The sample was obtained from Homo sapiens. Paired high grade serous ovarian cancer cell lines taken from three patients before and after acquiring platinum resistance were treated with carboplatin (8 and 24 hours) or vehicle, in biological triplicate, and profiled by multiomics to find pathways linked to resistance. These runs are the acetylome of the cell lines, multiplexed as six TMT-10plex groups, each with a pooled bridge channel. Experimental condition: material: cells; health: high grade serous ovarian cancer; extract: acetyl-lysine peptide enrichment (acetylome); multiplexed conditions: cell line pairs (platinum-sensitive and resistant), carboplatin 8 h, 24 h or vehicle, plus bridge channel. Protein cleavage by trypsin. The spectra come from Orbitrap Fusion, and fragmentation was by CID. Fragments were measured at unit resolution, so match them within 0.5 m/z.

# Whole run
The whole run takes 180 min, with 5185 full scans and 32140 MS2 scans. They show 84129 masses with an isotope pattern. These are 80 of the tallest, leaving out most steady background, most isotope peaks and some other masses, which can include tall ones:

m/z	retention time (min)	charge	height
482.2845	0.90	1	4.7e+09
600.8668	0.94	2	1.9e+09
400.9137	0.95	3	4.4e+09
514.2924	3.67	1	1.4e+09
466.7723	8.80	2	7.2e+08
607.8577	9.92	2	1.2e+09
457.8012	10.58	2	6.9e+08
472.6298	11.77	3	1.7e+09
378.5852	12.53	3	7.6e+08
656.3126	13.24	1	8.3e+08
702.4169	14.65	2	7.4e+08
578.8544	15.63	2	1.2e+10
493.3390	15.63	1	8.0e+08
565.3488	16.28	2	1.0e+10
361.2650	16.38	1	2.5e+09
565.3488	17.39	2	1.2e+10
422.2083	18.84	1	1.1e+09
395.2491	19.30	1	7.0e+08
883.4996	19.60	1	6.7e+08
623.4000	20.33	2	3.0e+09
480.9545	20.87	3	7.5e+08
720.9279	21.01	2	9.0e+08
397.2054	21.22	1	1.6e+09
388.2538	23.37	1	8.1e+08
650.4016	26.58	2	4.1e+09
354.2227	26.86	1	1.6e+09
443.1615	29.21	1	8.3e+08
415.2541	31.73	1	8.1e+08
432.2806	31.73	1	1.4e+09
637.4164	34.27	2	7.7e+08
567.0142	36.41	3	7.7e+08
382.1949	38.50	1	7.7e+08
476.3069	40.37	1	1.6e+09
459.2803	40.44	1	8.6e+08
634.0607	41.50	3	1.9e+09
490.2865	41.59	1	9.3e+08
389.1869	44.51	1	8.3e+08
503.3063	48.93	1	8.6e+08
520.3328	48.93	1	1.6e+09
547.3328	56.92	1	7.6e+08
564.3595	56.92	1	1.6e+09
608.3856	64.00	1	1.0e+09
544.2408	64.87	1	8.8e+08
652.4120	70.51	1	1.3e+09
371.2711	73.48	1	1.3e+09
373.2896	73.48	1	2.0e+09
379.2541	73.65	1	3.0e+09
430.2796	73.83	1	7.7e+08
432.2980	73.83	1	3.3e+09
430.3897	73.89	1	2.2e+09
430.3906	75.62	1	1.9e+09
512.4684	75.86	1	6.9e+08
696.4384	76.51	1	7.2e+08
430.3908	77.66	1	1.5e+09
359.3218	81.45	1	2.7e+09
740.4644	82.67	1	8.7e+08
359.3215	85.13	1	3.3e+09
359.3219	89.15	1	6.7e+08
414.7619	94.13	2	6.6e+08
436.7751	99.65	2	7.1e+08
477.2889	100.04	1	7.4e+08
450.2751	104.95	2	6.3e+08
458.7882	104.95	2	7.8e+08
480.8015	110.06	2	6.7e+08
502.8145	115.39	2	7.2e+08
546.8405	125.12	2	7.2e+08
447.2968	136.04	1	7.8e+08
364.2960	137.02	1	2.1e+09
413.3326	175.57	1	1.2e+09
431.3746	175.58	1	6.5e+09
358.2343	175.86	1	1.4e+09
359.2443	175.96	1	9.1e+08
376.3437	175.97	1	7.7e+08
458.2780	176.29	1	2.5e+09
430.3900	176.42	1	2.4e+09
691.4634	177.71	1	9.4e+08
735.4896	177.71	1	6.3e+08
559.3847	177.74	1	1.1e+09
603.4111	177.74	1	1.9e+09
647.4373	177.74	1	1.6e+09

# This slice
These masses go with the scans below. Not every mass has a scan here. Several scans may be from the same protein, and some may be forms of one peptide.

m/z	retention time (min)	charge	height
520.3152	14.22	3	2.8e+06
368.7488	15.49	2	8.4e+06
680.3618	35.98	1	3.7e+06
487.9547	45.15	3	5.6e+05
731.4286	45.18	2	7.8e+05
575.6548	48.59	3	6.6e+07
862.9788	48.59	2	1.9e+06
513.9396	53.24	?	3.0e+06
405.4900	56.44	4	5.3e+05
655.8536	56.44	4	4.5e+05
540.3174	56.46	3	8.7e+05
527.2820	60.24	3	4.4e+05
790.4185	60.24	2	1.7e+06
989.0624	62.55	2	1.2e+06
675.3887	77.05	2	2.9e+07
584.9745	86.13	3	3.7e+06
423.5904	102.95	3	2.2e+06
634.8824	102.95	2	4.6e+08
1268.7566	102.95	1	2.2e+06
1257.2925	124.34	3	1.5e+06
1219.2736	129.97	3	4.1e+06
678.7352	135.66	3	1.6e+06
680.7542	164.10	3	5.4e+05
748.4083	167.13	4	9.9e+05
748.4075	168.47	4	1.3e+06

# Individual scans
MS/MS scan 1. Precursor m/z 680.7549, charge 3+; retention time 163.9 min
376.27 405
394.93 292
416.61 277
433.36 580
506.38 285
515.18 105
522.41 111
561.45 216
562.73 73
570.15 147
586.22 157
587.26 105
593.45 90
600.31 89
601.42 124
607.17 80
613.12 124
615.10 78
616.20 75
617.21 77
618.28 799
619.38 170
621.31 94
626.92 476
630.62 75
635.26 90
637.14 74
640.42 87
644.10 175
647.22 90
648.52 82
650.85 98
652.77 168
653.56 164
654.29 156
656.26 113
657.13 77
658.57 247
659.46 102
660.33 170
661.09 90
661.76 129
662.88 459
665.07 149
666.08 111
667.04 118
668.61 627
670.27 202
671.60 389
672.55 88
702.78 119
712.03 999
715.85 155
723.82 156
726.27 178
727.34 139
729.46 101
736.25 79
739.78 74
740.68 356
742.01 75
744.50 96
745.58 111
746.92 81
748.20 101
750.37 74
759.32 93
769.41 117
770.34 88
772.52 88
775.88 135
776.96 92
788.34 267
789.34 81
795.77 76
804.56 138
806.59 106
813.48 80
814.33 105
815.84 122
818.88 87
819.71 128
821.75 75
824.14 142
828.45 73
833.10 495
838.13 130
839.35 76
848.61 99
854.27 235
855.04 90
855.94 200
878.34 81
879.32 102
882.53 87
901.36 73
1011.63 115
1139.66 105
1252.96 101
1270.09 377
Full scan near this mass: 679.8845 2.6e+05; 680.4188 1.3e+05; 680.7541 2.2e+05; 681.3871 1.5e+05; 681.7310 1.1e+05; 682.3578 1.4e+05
Likeliest peptide: [TMT6plex]-ILLAELEQLK[Acetyl]GQGK[TMT6plex] (prob. 0.99)
From: Vimentin (VIM, P08670)
Assigned peaks:
mz,ion
376.27,y1
433.36,y2
561.45,y3
600.31,y4-H2O
618.28,y4
619.38,y4 iso1
626.92,b9 2+
640.42,b4
712.03,b10 2+
736.25,y11 2+
740.68,b11 2+
769.41,b5
788.34,y5
789.34,y5 iso1
804.56,b12 2+
833.10,b13 2+
882.53,b6
901.36,y6
1011.63,b7
1139.66,b8

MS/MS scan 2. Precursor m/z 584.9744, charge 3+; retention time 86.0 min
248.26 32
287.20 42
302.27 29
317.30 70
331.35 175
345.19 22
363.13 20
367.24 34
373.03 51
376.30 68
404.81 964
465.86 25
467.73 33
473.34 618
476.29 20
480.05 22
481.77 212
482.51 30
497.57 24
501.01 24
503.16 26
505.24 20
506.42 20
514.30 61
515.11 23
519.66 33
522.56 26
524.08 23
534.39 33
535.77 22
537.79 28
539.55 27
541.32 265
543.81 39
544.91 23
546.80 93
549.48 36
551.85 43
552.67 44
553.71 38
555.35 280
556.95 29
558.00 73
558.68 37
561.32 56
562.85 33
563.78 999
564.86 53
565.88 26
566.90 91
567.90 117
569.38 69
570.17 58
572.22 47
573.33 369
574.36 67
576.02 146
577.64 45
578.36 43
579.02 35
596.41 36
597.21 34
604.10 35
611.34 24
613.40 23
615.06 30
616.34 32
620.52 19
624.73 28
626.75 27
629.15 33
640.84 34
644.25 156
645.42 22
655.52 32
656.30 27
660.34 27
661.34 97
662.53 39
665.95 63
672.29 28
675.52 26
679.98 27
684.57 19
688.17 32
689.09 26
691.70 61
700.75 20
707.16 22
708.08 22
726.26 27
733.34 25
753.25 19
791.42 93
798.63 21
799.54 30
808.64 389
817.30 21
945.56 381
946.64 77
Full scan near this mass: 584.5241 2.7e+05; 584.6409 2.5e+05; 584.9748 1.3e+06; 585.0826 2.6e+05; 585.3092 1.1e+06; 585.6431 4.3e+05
Likeliest peptide: [TMT6plex]-HFFM[Oxidation]PGFAPLTSR (prob. 0.99)
From: Tubulin beta chain (TUBB, P07437) (or a close relative)
Assigned peaks:
mz,ion
331.35,b3 2+
363.13,y3
367.24,b1
404.81,b4 2+
473.34,y9 2+
476.29,y4
481.77,b6 2+
514.30,b2
515.11,b2 iso1
546.80,y10 2+
555.35,b7 2+ or y5-H2O
573.33,y5
574.36,y5 iso1
644.25,y6
645.42,y6 iso1
661.34,b3
662.53,b3 iso1
791.42,y7
945.56,y9
946.64,y9 iso1

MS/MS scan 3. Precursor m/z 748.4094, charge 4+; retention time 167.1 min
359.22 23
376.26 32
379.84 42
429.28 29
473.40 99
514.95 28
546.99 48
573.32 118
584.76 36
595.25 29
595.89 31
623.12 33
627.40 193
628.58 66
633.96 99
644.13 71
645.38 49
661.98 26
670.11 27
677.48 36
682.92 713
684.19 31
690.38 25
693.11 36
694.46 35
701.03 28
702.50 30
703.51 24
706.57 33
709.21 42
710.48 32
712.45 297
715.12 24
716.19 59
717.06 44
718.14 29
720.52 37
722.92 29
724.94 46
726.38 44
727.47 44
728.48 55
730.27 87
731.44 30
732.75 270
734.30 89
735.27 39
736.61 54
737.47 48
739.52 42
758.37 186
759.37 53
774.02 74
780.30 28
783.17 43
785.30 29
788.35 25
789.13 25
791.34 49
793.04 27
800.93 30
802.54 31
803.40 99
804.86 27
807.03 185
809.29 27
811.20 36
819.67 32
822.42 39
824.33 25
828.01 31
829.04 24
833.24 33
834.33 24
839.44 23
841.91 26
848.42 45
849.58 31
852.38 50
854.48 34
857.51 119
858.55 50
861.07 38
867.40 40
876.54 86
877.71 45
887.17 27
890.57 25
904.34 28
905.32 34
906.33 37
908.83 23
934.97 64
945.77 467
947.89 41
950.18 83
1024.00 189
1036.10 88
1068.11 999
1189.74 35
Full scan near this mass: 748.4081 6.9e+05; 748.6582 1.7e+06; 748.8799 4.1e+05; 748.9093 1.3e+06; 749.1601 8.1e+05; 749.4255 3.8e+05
Compared with scan 2, this peptide measures about 1237.71 Da heavier. Recurring here: that scan's y5, y7 and y9 2+. Moved by the same mass, divided by the ion's charge: that scan's b3 2+ to 950.18 (b14 2+ here), b4 2+ to 1024.00 (b15 2+ here).
Likeliest peptide: [TMT6plex]-LAVNMVPFPRLHFFM[Oxidation]PGFAPLTSR (prob. 0.99)
From: Tubulin beta chain (TUBB, P07437) (or a close relative)
Assigned peaks:
mz,ion
473.40,y9 2+
573.32,y5
627.40,b4
628.58,b4 iso1
633.96,b14 3+
682.92,b15 3+
712.45,y18 3+
734.30,b17 3+ or b11 2+
758.37,b5
759.37,b5 iso1
791.34,y7
803.40,b12 2+
807.03,b19 3+
848.42,y8
849.58,y8 iso1
857.51,b6
858.55,b6 iso1
876.54,b13 2+
945.77,y16 2+
950.18,b14 2+
1024.00,b15 2+

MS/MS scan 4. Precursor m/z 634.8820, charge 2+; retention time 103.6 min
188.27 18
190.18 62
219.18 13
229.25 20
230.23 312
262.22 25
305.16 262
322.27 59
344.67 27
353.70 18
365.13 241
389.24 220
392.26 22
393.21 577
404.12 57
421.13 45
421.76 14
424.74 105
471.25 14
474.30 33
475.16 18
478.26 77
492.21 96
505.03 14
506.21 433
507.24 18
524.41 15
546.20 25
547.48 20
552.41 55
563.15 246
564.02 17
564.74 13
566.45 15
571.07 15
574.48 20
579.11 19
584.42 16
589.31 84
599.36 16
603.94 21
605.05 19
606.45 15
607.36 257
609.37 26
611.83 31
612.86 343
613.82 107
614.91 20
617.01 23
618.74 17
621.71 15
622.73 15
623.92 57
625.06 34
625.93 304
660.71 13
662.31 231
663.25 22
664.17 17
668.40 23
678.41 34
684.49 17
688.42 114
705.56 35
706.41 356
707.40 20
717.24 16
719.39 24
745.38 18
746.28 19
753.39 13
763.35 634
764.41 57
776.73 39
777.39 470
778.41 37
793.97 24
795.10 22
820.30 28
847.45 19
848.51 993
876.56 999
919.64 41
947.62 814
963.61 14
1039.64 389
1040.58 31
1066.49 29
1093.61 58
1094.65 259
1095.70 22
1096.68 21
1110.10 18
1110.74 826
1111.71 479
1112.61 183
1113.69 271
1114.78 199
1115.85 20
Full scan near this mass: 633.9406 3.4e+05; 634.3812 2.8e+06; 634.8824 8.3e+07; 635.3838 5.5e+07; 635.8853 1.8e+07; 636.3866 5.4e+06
Likeliest peptide: [TMT6plex]-YLTVAAVFR (prob. 0.99)
From: Tubulin beta chain (TUBB, P07437) (or a close relative)
Assigned peaks:
mz,ion
305.16,y2-NH3
322.27,y2
365.13,a1
393.21,b1
404.12,y3-NH3
421.13,y3
478.26,a2
492.21,y4
506.21,b2
507.24,b2 iso1
546.20,y5-NH3
563.15,y5
564.02,y5 iso1
589.31,b3-H2O
607.36,b3
625.93,p-H2O 2+
662.31,y6
663.25,y6 iso1
678.41,a4
688.42,b4-H2O
706.41,b4
707.40,b4 iso1
763.35,y7
764.41,y7 iso1
777.39,b5
778.41,b5 iso1
848.51,b6
876.56,y8
919.64,a7
947.62,b7
1094.65,b8
1095.70,b8 iso1

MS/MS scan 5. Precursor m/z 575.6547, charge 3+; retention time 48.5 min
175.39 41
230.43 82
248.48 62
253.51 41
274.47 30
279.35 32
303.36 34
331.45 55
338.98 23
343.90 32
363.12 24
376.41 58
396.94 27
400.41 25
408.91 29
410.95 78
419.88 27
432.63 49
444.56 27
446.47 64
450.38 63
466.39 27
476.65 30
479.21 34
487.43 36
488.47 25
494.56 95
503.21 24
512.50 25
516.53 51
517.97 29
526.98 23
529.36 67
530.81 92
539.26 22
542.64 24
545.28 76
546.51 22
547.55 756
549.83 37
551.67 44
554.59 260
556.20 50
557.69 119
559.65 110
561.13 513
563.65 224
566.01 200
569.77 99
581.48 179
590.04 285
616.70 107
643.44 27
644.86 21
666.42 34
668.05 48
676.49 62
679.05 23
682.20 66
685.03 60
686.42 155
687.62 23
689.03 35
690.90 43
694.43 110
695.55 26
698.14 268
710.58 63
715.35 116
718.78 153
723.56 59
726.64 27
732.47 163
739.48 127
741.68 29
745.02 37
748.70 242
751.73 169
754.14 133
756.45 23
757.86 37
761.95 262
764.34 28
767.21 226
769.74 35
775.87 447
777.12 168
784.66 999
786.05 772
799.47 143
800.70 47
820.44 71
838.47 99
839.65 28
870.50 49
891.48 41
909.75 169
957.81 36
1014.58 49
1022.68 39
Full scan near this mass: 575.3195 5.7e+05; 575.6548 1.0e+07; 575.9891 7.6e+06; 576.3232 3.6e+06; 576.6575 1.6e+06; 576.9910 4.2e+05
Likeliest peptide: [TMT6plex]-TYSLGSALRPSTSR (prob. 0.99)
From: Vimentin (VIM, P08670)
Assigned peaks:
mz,ion
175.39,y1
331.45,b1
450.38,y4
494.56,b2
547.55,y5
581.48,b3
590.04,b9 2+
616.70,y12 2+
694.43,b4
695.55,b4 iso1
698.14,y13 2+
732.47,b12 2+
751.73,b5
767.21,b13-H2O 2+
775.87,b13 2+
838.47,b6
839.65,b6 iso1
909.75,b7
1022.68,b8

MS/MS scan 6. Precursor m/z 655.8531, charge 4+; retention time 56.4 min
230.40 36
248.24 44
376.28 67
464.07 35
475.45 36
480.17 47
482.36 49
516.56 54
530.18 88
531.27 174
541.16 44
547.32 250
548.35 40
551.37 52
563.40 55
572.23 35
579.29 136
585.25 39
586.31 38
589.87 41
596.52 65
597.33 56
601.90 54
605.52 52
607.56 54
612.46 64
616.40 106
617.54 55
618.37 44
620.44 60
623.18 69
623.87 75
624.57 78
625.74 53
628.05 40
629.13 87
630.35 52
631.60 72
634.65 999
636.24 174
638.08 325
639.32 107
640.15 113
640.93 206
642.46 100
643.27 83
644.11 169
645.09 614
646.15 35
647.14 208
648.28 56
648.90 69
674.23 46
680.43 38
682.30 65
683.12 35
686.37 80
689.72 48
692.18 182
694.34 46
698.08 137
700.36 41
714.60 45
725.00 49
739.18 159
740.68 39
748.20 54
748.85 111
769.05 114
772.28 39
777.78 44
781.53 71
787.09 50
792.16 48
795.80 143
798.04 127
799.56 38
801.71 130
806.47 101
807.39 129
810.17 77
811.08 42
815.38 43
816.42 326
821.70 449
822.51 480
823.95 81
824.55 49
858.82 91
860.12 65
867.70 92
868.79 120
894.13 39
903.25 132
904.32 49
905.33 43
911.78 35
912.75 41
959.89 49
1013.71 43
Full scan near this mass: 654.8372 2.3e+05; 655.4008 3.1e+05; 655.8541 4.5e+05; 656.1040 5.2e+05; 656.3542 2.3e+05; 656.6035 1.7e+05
Relative to scan 5, this peptide measures about 895.44 Da heavier. Shared peaks include that scan's y5, y12 2+ and y13 2+.
Likeliest peptide: [TMT6plex]-SYVTTSTRTYSLGSALRPSTSR (prob. 0.99)
From: Vimentin (VIM, P08670)
Assigned peaks:
mz,ion
480.17,b2
530.18,y5-NH3
547.32,y5
548.35,y5 iso1
579.29,b3
616.40,y12 2+
680.43,b4
692.18,b17 3+
698.08,y13 2+
739.18,b11 2+
748.85,y14 2+
769.05,y21 3+
795.80,b12 2+
816.42,y7
823.95,b13 2+
867.70,b14 2+
903.25,b15 2+

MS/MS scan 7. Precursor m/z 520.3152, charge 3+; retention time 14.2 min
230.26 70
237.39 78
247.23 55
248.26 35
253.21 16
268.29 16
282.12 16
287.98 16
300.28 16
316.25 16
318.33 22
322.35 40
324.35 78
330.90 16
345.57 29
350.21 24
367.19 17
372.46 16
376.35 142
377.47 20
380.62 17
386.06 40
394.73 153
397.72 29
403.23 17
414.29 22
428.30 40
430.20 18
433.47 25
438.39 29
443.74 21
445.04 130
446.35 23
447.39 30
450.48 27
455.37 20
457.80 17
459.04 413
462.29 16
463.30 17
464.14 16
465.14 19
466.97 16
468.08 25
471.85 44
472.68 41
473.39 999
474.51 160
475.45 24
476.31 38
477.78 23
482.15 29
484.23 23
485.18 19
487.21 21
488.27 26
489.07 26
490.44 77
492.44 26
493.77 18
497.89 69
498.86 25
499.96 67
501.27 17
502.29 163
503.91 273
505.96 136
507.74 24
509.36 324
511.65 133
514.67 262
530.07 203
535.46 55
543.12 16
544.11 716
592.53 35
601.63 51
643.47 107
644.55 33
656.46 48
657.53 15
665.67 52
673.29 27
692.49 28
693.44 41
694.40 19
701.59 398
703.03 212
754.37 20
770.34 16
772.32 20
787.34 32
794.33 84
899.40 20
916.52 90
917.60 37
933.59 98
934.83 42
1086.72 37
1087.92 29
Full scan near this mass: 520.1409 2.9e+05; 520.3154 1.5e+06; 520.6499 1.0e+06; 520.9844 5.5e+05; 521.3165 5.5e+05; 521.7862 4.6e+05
Likeliest peptide: [TMT6plex]-RSTVNEK[Acetyl]PK[TMT6plex] (prob. 0.99)
From: Nipped-B-like protein (NIPBL, Q6KC79)
Assigned peaks:
mz,ion
376.35,y1
377.47,y1 iso1
394.73,b5 2+
459.04,b6 2+
473.39,y2 or b2
514.67,p-H2O 3+
544.11,y7 2+ or b7 2+
592.53,b8 2+
643.47,y3
644.55,y3 iso1
916.52,b6
917.60,b6 iso1

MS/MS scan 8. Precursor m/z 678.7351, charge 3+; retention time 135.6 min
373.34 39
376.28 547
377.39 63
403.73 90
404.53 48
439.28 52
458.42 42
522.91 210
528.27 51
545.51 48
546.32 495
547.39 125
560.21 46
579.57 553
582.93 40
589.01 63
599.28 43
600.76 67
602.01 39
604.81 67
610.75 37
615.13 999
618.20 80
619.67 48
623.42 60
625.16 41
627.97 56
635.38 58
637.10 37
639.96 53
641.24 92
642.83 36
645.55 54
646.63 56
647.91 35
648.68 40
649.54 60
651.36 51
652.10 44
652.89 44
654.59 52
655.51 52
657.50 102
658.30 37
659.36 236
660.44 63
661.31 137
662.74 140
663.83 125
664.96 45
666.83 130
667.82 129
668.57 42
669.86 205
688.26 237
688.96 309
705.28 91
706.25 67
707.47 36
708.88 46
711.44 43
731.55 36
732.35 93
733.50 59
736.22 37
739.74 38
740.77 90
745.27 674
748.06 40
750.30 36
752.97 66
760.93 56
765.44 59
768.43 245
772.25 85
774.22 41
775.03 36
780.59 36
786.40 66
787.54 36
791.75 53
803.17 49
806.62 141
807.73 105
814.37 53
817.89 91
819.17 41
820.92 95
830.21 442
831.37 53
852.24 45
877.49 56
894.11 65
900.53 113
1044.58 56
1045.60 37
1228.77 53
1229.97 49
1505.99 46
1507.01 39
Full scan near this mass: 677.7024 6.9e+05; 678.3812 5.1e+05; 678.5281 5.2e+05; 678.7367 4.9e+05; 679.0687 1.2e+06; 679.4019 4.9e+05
Likeliest peptide: [TMT6plex]-VESLQEEIAFLK[Acetyl]K[TMT6plex] (prob. 0.99)
From: Vimentin (VIM, P08670)
Assigned peaks:
mz,ion
376.28,y1
377.39,y1 iso1
403.73,y4 2+
522.91,b7 2+
546.32,y2
547.39,y2 iso1
579.57,b8 2+
615.13,b9 2+
659.36,y3
660.44,y3 iso1
688.26,b10 2+
688.96,y9 2+
745.27,y10 2+ or b11 2+
768.43,b5-H2O
786.40,b5
787.54,b5 iso1
806.62,y4
820.92,b12-H2O 2+
830.21,b12 2+
877.49,y5
1044.58,b7
1045.60,b7 iso1
1228.77,b9
1229.97,b9 iso1

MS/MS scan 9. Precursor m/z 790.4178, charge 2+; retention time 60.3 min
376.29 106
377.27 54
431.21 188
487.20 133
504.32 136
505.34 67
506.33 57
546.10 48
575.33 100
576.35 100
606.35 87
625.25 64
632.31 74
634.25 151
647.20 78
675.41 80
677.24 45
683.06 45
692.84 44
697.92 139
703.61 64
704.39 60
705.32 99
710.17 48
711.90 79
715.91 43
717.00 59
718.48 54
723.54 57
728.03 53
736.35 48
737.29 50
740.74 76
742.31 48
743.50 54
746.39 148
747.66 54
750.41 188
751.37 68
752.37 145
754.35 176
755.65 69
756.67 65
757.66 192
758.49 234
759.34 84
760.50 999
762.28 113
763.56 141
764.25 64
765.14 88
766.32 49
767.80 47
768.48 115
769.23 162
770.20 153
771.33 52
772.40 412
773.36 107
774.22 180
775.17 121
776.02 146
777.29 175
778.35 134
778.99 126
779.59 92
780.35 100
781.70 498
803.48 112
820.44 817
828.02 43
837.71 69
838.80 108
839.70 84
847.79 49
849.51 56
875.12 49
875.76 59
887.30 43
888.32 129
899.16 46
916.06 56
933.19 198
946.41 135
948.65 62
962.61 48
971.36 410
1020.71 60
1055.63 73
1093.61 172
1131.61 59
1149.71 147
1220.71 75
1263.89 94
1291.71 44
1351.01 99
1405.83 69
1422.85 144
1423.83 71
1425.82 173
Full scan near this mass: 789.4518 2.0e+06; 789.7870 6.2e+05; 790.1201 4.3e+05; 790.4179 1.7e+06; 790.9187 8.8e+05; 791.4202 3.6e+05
Likeliest peptide: [TMT6plex]-SK[Acetyl]FADLSEAANR (prob. 0.99)
From: Vimentin (VIM, P08670)
Assigned peaks:
mz,ion
431.21,y4
487.20,b2
606.35,a3
634.25,b3
647.20,y6
705.32,b4
742.31,y7-H2O
760.50,y7
781.70,p-H2O 2+
803.48,b5-NH3
820.44,b5
946.41,y9
1020.71,b7
1093.61,y10
1131.61,b8-H2O
1149.71,b8
1220.71,b9
1291.71,b10
1405.83,b11

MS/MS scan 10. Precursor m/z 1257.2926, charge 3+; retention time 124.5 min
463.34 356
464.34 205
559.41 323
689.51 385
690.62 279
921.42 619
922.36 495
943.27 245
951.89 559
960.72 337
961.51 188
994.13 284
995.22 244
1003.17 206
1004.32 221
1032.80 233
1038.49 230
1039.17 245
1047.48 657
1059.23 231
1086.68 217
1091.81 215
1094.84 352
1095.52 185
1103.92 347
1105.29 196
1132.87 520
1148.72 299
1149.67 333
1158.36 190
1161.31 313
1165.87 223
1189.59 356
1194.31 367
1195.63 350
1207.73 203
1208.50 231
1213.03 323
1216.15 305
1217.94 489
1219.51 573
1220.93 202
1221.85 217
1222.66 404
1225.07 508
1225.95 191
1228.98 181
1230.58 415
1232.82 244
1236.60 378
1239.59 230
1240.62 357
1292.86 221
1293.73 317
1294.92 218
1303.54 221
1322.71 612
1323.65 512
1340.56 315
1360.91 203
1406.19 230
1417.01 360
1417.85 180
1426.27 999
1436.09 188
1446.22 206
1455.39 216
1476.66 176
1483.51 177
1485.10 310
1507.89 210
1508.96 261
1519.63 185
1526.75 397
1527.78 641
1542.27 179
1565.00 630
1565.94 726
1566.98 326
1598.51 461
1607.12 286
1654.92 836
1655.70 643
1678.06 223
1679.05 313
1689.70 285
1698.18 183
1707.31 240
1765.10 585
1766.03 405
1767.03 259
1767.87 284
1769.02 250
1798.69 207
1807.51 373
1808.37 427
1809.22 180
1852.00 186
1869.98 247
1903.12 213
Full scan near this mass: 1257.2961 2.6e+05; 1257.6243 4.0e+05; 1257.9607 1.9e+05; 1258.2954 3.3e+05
Likeliest peptide: [TMT6plex]-EAESC[Carbamidomethyl]DC[Carbamidomethyl]LQGFQLTHSLGGGTGSGMGTLLISK[TMT6plex] (prob. 0.70); alternatively [TMT6plex]-EAESC[Carbamidomethyl]DC[Carbamidomethyl]LQGFQLTHSLGGGTGSGMGTLLLSK[TMT6plex] (prob. 0.25)
I/L variants: identical fragment masses.
From: Tubulin beta chain (TUBB, P07437) (or a close relative)
Assigned peaks (top candidate):
mz,ion
463.34,y2
559.41,b3
689.51,y4
921.42,b6
951.89,y18 2+
960.72,y7
1091.81,y8
1103.92,b17 2+
1148.72,y9
1225.07,y23 2+
1239.59,b21 2+
1292.86,y11
1322.71,b9
1323.65,b9 iso1
1340.56,b24 2+
1485.10,b27 2+
1507.89,y14
1526.75,b11
1565.00,y15
1565.94,y15 iso1
1678.06,y16
1765.10,y17
1766.03,y17 iso1
1852.00,b14-NH3

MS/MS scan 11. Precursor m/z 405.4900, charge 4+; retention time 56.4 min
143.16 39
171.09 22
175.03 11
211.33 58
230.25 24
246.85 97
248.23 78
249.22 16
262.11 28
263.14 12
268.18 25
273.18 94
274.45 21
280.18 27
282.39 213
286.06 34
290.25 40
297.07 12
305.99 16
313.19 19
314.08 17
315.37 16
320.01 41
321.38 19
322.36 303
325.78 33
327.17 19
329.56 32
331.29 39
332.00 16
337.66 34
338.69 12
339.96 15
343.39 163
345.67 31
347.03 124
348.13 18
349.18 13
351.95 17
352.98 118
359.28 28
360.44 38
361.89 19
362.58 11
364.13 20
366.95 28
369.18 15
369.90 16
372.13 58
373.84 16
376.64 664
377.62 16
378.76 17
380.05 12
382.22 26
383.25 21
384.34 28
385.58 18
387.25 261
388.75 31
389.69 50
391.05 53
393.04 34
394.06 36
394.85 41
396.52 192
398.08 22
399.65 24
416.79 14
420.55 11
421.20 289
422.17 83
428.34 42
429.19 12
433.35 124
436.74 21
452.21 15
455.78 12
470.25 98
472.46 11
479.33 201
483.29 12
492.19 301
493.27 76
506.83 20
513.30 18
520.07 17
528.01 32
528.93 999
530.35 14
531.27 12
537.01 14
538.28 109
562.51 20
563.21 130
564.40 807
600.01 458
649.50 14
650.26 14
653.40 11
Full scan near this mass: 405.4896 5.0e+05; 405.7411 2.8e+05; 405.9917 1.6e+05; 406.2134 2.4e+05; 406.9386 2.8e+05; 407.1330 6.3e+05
Compared with scan 4, the neutral mass is about 350.18 Da heavier. Recurring here: scan 4's y2, y3, y4 and y5.
Likeliest peptide: [TMT6plex]-HGRYLTVAAVFR (prob. 0.99)
From: Tubulin beta chain (TUBB, P07437) (or a close relative)
Assigned peaks:
mz,ion
246.85,y4 2+
282.39,y5 2+
322.36,y2
352.98,b7 3+
376.64,b8 3+
421.20,y3
422.17,y3 iso1
433.35,b10 3+
470.25,b6-H2O 2+
479.33,b6 2+
492.19,y4
493.27,y4 iso1
528.93,b7 2+
563.21,y5
564.40,b8 2+
600.01,b9 2+

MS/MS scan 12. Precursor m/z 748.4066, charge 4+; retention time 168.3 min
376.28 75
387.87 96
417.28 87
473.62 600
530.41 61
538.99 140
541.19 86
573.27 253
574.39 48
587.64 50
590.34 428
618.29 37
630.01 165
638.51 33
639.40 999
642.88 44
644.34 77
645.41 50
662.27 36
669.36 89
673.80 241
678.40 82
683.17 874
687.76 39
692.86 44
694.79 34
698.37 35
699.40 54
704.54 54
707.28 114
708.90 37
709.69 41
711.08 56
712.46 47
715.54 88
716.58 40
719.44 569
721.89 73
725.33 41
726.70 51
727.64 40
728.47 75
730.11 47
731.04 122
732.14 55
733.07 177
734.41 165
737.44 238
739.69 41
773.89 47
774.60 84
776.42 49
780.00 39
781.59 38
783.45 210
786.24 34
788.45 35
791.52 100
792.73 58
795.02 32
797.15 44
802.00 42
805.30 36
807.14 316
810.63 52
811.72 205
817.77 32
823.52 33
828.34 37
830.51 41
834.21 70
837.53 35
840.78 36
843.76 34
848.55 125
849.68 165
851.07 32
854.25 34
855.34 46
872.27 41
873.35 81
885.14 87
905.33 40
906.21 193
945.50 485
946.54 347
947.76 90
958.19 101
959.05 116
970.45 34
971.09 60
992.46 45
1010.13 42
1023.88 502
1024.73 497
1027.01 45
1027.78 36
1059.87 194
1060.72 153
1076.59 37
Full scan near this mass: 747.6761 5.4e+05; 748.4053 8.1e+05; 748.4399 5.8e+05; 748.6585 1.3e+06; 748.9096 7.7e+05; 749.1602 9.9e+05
Same precursor as scan 3. A modification may sit on another residue here, which would move the fragments between the two sites. The peaks in common include that scan's b15 2+, b19 3+, y5, y7, y8 and y9 2+.
Likeliest peptide: [TMT6plex]-LAVNM[Oxidation]VPFPRLHFFMPGFAPLTSR (prob. 0.90)
From: Tubulin beta chain (TUBB, P07437) (or a close relative)
Assigned peaks:
mz,ion
473.62,y9 2+
538.99,y10 2+
541.19,y14 3+ or b12 3+
573.27,y5
574.39,y5 iso1
590.34,b13 3+
639.40,b14 3+
644.34,y6
791.52,y7
807.14,b19 3+
848.55,y8
873.35,b6
945.50,y9
946.54,y9 iso1
958.19,b14 2+
970.45,b7
1023.88,b15 2+
1059.87,y18 2+
1076.59,y10

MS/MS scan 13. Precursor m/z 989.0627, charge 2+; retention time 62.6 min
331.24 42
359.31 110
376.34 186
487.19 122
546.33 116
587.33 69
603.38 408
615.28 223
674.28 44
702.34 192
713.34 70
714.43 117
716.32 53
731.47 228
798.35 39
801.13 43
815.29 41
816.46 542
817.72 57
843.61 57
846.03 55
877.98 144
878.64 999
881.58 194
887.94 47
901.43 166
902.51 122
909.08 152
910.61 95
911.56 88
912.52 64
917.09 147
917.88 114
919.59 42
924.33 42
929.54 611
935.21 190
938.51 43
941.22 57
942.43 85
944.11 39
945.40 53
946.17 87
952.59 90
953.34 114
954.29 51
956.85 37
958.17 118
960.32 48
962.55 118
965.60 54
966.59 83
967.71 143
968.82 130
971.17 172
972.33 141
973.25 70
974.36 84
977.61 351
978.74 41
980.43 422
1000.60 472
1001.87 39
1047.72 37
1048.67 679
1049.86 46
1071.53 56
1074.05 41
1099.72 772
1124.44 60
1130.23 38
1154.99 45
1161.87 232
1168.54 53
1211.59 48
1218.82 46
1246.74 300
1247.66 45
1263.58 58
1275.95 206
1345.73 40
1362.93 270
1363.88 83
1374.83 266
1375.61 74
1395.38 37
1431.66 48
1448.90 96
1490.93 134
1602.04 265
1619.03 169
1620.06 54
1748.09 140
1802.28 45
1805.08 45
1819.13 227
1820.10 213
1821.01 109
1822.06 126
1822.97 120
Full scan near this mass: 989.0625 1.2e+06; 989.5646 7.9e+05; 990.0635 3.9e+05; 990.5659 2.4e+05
Likeliest peptide: [TMT6plex]-EQQSNIAVFQGK[Acetyl]K[TMT6plex] (prob. 0.99)
From: Serum response factor-binding protein 1 (SRFBP1, Q8NEF9)
Assigned peaks:
mz,ion
331.24,a1
359.31,b1
376.34,y1
487.19,b2
546.33,y2
587.33,a3
603.38,y3
615.28,b3
702.34,b4
714.43,y4-NH3
731.47,y4
798.35,b5-H2O
816.46,b5
878.64,y5
929.54,b6
977.61,y6
978.74,y6 iso1
980.43,p-H2O 2+
1000.60,b7
1048.67,y7
1049.86,y7 iso1
1099.72,b8
1161.87,y8
1218.82,a9
1246.74,b9
1247.66,b9 iso1
1275.95,y9
1345.73,y10-NH3
1362.93,y10
1363.88,y10 iso1
1374.83,b10
1431.66,b11
1490.93,y11
1602.04,b12 or y12-NH3
1619.03,y12
1620.06,y12 iso1

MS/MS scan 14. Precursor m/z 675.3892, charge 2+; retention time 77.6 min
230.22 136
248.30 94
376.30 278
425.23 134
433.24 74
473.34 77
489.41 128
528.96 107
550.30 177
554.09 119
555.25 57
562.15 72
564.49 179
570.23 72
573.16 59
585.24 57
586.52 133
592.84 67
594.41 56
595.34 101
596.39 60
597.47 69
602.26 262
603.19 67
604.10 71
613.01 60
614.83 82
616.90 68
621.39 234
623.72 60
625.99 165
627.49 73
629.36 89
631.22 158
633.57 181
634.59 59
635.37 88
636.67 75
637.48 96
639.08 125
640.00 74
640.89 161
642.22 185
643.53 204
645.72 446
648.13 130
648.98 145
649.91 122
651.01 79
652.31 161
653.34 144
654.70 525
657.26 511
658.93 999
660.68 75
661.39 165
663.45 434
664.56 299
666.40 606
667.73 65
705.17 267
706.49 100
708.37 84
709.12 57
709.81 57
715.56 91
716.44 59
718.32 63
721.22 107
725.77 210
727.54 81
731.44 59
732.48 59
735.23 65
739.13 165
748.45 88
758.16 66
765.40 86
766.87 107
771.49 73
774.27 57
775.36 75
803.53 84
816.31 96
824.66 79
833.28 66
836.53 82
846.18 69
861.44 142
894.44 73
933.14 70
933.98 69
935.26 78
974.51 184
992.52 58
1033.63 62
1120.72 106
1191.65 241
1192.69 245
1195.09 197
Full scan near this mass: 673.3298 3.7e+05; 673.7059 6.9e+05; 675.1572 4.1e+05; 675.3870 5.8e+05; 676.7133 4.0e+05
Likeliest peptide: [TMT6plex]-SDIPSGTSK[TMT6plex] (prob. 0.40)
From: Ubiquitin carboxyl-terminal hydrolase 16 (USP16, Q9Y5T5), if the peptide is right
Assigned peaks:
mz,ion
376.30,y1
564.49,y3
621.39,y4
666.40,p-H2O 2+
708.37,y5
974.51,b8
1033.63,y8

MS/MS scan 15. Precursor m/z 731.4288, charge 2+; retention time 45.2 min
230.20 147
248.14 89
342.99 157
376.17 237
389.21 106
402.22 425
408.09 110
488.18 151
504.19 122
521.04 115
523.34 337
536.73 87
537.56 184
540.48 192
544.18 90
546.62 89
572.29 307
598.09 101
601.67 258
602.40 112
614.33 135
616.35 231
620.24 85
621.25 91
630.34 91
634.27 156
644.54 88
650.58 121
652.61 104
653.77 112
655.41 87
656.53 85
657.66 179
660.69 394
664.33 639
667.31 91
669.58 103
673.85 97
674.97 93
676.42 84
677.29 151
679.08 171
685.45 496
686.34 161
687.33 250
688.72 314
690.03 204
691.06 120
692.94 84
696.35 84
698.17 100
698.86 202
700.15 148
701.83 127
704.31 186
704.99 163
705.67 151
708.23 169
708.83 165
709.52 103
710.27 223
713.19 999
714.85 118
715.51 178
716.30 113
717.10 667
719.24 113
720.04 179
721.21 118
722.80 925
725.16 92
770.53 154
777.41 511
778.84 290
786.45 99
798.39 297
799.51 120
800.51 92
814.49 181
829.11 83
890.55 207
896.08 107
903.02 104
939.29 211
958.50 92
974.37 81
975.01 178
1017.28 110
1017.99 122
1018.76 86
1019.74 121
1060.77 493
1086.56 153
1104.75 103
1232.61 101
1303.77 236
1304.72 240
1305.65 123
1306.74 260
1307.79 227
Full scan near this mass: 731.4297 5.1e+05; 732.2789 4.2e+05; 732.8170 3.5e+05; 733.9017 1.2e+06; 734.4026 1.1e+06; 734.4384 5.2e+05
Likeliest peptide: [TMT6plex]-GDK[Acetyl]IIC[Carbamidomethyl]QK[TMT6plex] (prob. 0.99)
From: AT-rich interactive domain-containing protein 2 (ARID2, Q68CP9)
Assigned peaks:
mz,ion
376.17,y1
389.21,y4 2+
402.22,b2
504.19,y2
572.29,b3
664.33,y3
685.45,b4
686.34,b4 iso1
722.80,p-H2O 2+
777.41,y4
798.39,b5
799.51,b5 iso1
890.55,y5
958.50,b6
1060.77,y6
1086.56,b7

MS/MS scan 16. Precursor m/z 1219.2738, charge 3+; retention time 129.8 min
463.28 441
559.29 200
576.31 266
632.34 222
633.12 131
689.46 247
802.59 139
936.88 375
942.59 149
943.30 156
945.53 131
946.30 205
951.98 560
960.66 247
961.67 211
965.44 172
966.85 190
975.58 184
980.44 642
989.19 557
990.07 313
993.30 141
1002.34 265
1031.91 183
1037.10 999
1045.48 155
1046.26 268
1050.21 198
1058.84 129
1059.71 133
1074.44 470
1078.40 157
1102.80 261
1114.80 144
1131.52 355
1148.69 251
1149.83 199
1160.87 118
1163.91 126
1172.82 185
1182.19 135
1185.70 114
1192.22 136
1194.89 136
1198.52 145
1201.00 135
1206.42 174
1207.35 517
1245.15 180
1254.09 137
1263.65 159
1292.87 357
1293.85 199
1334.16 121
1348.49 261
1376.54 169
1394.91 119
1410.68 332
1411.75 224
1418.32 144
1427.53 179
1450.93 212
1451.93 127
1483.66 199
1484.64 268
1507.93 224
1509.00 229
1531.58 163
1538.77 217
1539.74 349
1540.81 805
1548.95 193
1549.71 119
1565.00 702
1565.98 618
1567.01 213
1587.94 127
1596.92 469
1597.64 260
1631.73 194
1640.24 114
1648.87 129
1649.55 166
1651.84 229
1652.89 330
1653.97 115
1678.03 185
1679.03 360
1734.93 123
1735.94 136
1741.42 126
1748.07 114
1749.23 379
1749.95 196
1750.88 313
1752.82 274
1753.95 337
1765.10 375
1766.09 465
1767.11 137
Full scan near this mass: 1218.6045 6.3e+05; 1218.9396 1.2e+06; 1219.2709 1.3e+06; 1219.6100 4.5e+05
Likeliest peptide: [TMT6plex]-EAESCDCLQGFQLTHSLGGGTGSGMGTLLISK[TMT6plex] (prob. 0.90); alternatively [TMT6plex]-EAESCDCLQGFQLTHSLGGGTGSGMGTLLLSK[TMT6plex] (prob. 0.10)
I/L variants: identical fragment masses.
From: Tubulin beta chain (TUBB, P07437) (or a close relative)
Assigned peaks (top candidate):
mz,ion
463.28,y2
689.46,y4
802.59,y5
951.98,y18 2+
960.66,y7
1002.34,y19 2+
1058.84,y20 2+
1148.69,y9
1149.83,y9 iso1
1292.87,y11
1293.85,y11 iso1
1450.93,y13
1451.93,y13 iso1
1507.93,y14
1509.00,y14 iso1
1540.81,b12 or b29 2+
1565.00,y15
1565.98,y15 iso1
1597.64,b30 2+
1649.55,y31 2+
1678.03,y16
1748.07,y17-NH3
1765.10,y17
1766.09,y17 iso1

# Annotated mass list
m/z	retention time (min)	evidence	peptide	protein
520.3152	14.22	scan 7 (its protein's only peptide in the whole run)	[TMT6plex]-RSTVNEK[Acetyl]PK[TMT6plex]	NIPBL (rests on one peptide)
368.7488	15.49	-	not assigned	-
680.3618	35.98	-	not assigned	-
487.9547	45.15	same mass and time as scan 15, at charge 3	[TMT6plex]-GDK[Acetyl]IIC[Carbamidomethyl]QK[TMT6plex]	ARID2
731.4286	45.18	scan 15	[TMT6plex]-GDK[Acetyl]IIC[Carbamidomethyl]QK[TMT6plex]	ARID2
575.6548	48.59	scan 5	[TMT6plex]-TYSLGSALRPSTSR	VIM
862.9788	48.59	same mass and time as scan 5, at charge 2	[TMT6plex]-TYSLGSALRPSTSR	VIM
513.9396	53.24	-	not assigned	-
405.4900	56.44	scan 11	[TMT6plex]-HGRYLTVAAVFR	TUBB (or a close relative)
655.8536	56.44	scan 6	[TMT6plex]-SYVTTSTRTYSLGSALRPSTSR	VIM
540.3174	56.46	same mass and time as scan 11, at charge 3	[TMT6plex]-HGRYLTVAAVFR	TUBB (or a close relative)
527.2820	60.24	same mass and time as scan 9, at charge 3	[TMT6plex]-SK[Acetyl]FADLSEAANR	VIM
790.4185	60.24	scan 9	[TMT6plex]-SK[Acetyl]FADLSEAANR	VIM
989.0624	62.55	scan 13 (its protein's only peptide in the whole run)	[TMT6plex]-EQQSNIAVFQGK[Acetyl]K[TMT6plex]	SRFBP1 (rests on one peptide)
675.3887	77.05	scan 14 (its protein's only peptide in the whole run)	[TMT6plex]-SDIPSGTSK[TMT6plex] (only a guess)	USP16, if the peptide is right (rests on one peptide)
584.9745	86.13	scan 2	[TMT6plex]-HFFM[Oxidation]PGFAPLTSR	TUBB (or a close relative)
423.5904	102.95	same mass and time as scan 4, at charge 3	[TMT6plex]-YLTVAAVFR	TUBB (or a close relative)
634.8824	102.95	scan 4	[TMT6plex]-YLTVAAVFR	TUBB (or a close relative)
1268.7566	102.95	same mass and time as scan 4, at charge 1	[TMT6plex]-YLTVAAVFR	TUBB (or a close relative)
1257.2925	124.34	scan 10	[TMT6plex]-EAESC[Carbamidomethyl]DC[Carbamidomethyl]LQGFQLTHSLGGGTGSGMGTLLISK[TMT6plex] (I or L uncertain)	TUBB (or a close relative)
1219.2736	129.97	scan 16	[TMT6plex]-EAESCDCLQGFQLTHSLGGGTGSGMGTLLISK[TMT6plex]	TUBB (or a close relative)
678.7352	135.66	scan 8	[TMT6plex]-VESLQEEIAFLK[Acetyl]K[TMT6plex]	VIM
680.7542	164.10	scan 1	[TMT6plex]-ILLAELEQLK[Acetyl]GQGK[TMT6plex]	VIM
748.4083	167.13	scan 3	[TMT6plex]-LAVNMVPFPRLHFFM[Oxidation]PGFAPLTSR	TUBB (or a close relative)
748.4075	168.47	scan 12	[TMT6plex]-LAVNM[Oxidation]VPFPRLHFFMPGFAPLTSR	TUBB (or a close relative)

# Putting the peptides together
- Scans 1, 5, 6, 8 and 9: 5 peptides of Vimentin (VIM, P08670). These scans cover residues 29-50, 130-143, 224-236 and 293-304 of its 466 residues.
- Scans 2, 3, 4, 10, 11, 12 and 16: 5 peptides of Tubulin beta chain (TUBB, P07437). These scans cover residues 123-154, 253-276 and 307-318 of its 444 residues. Each could also come from a close relative.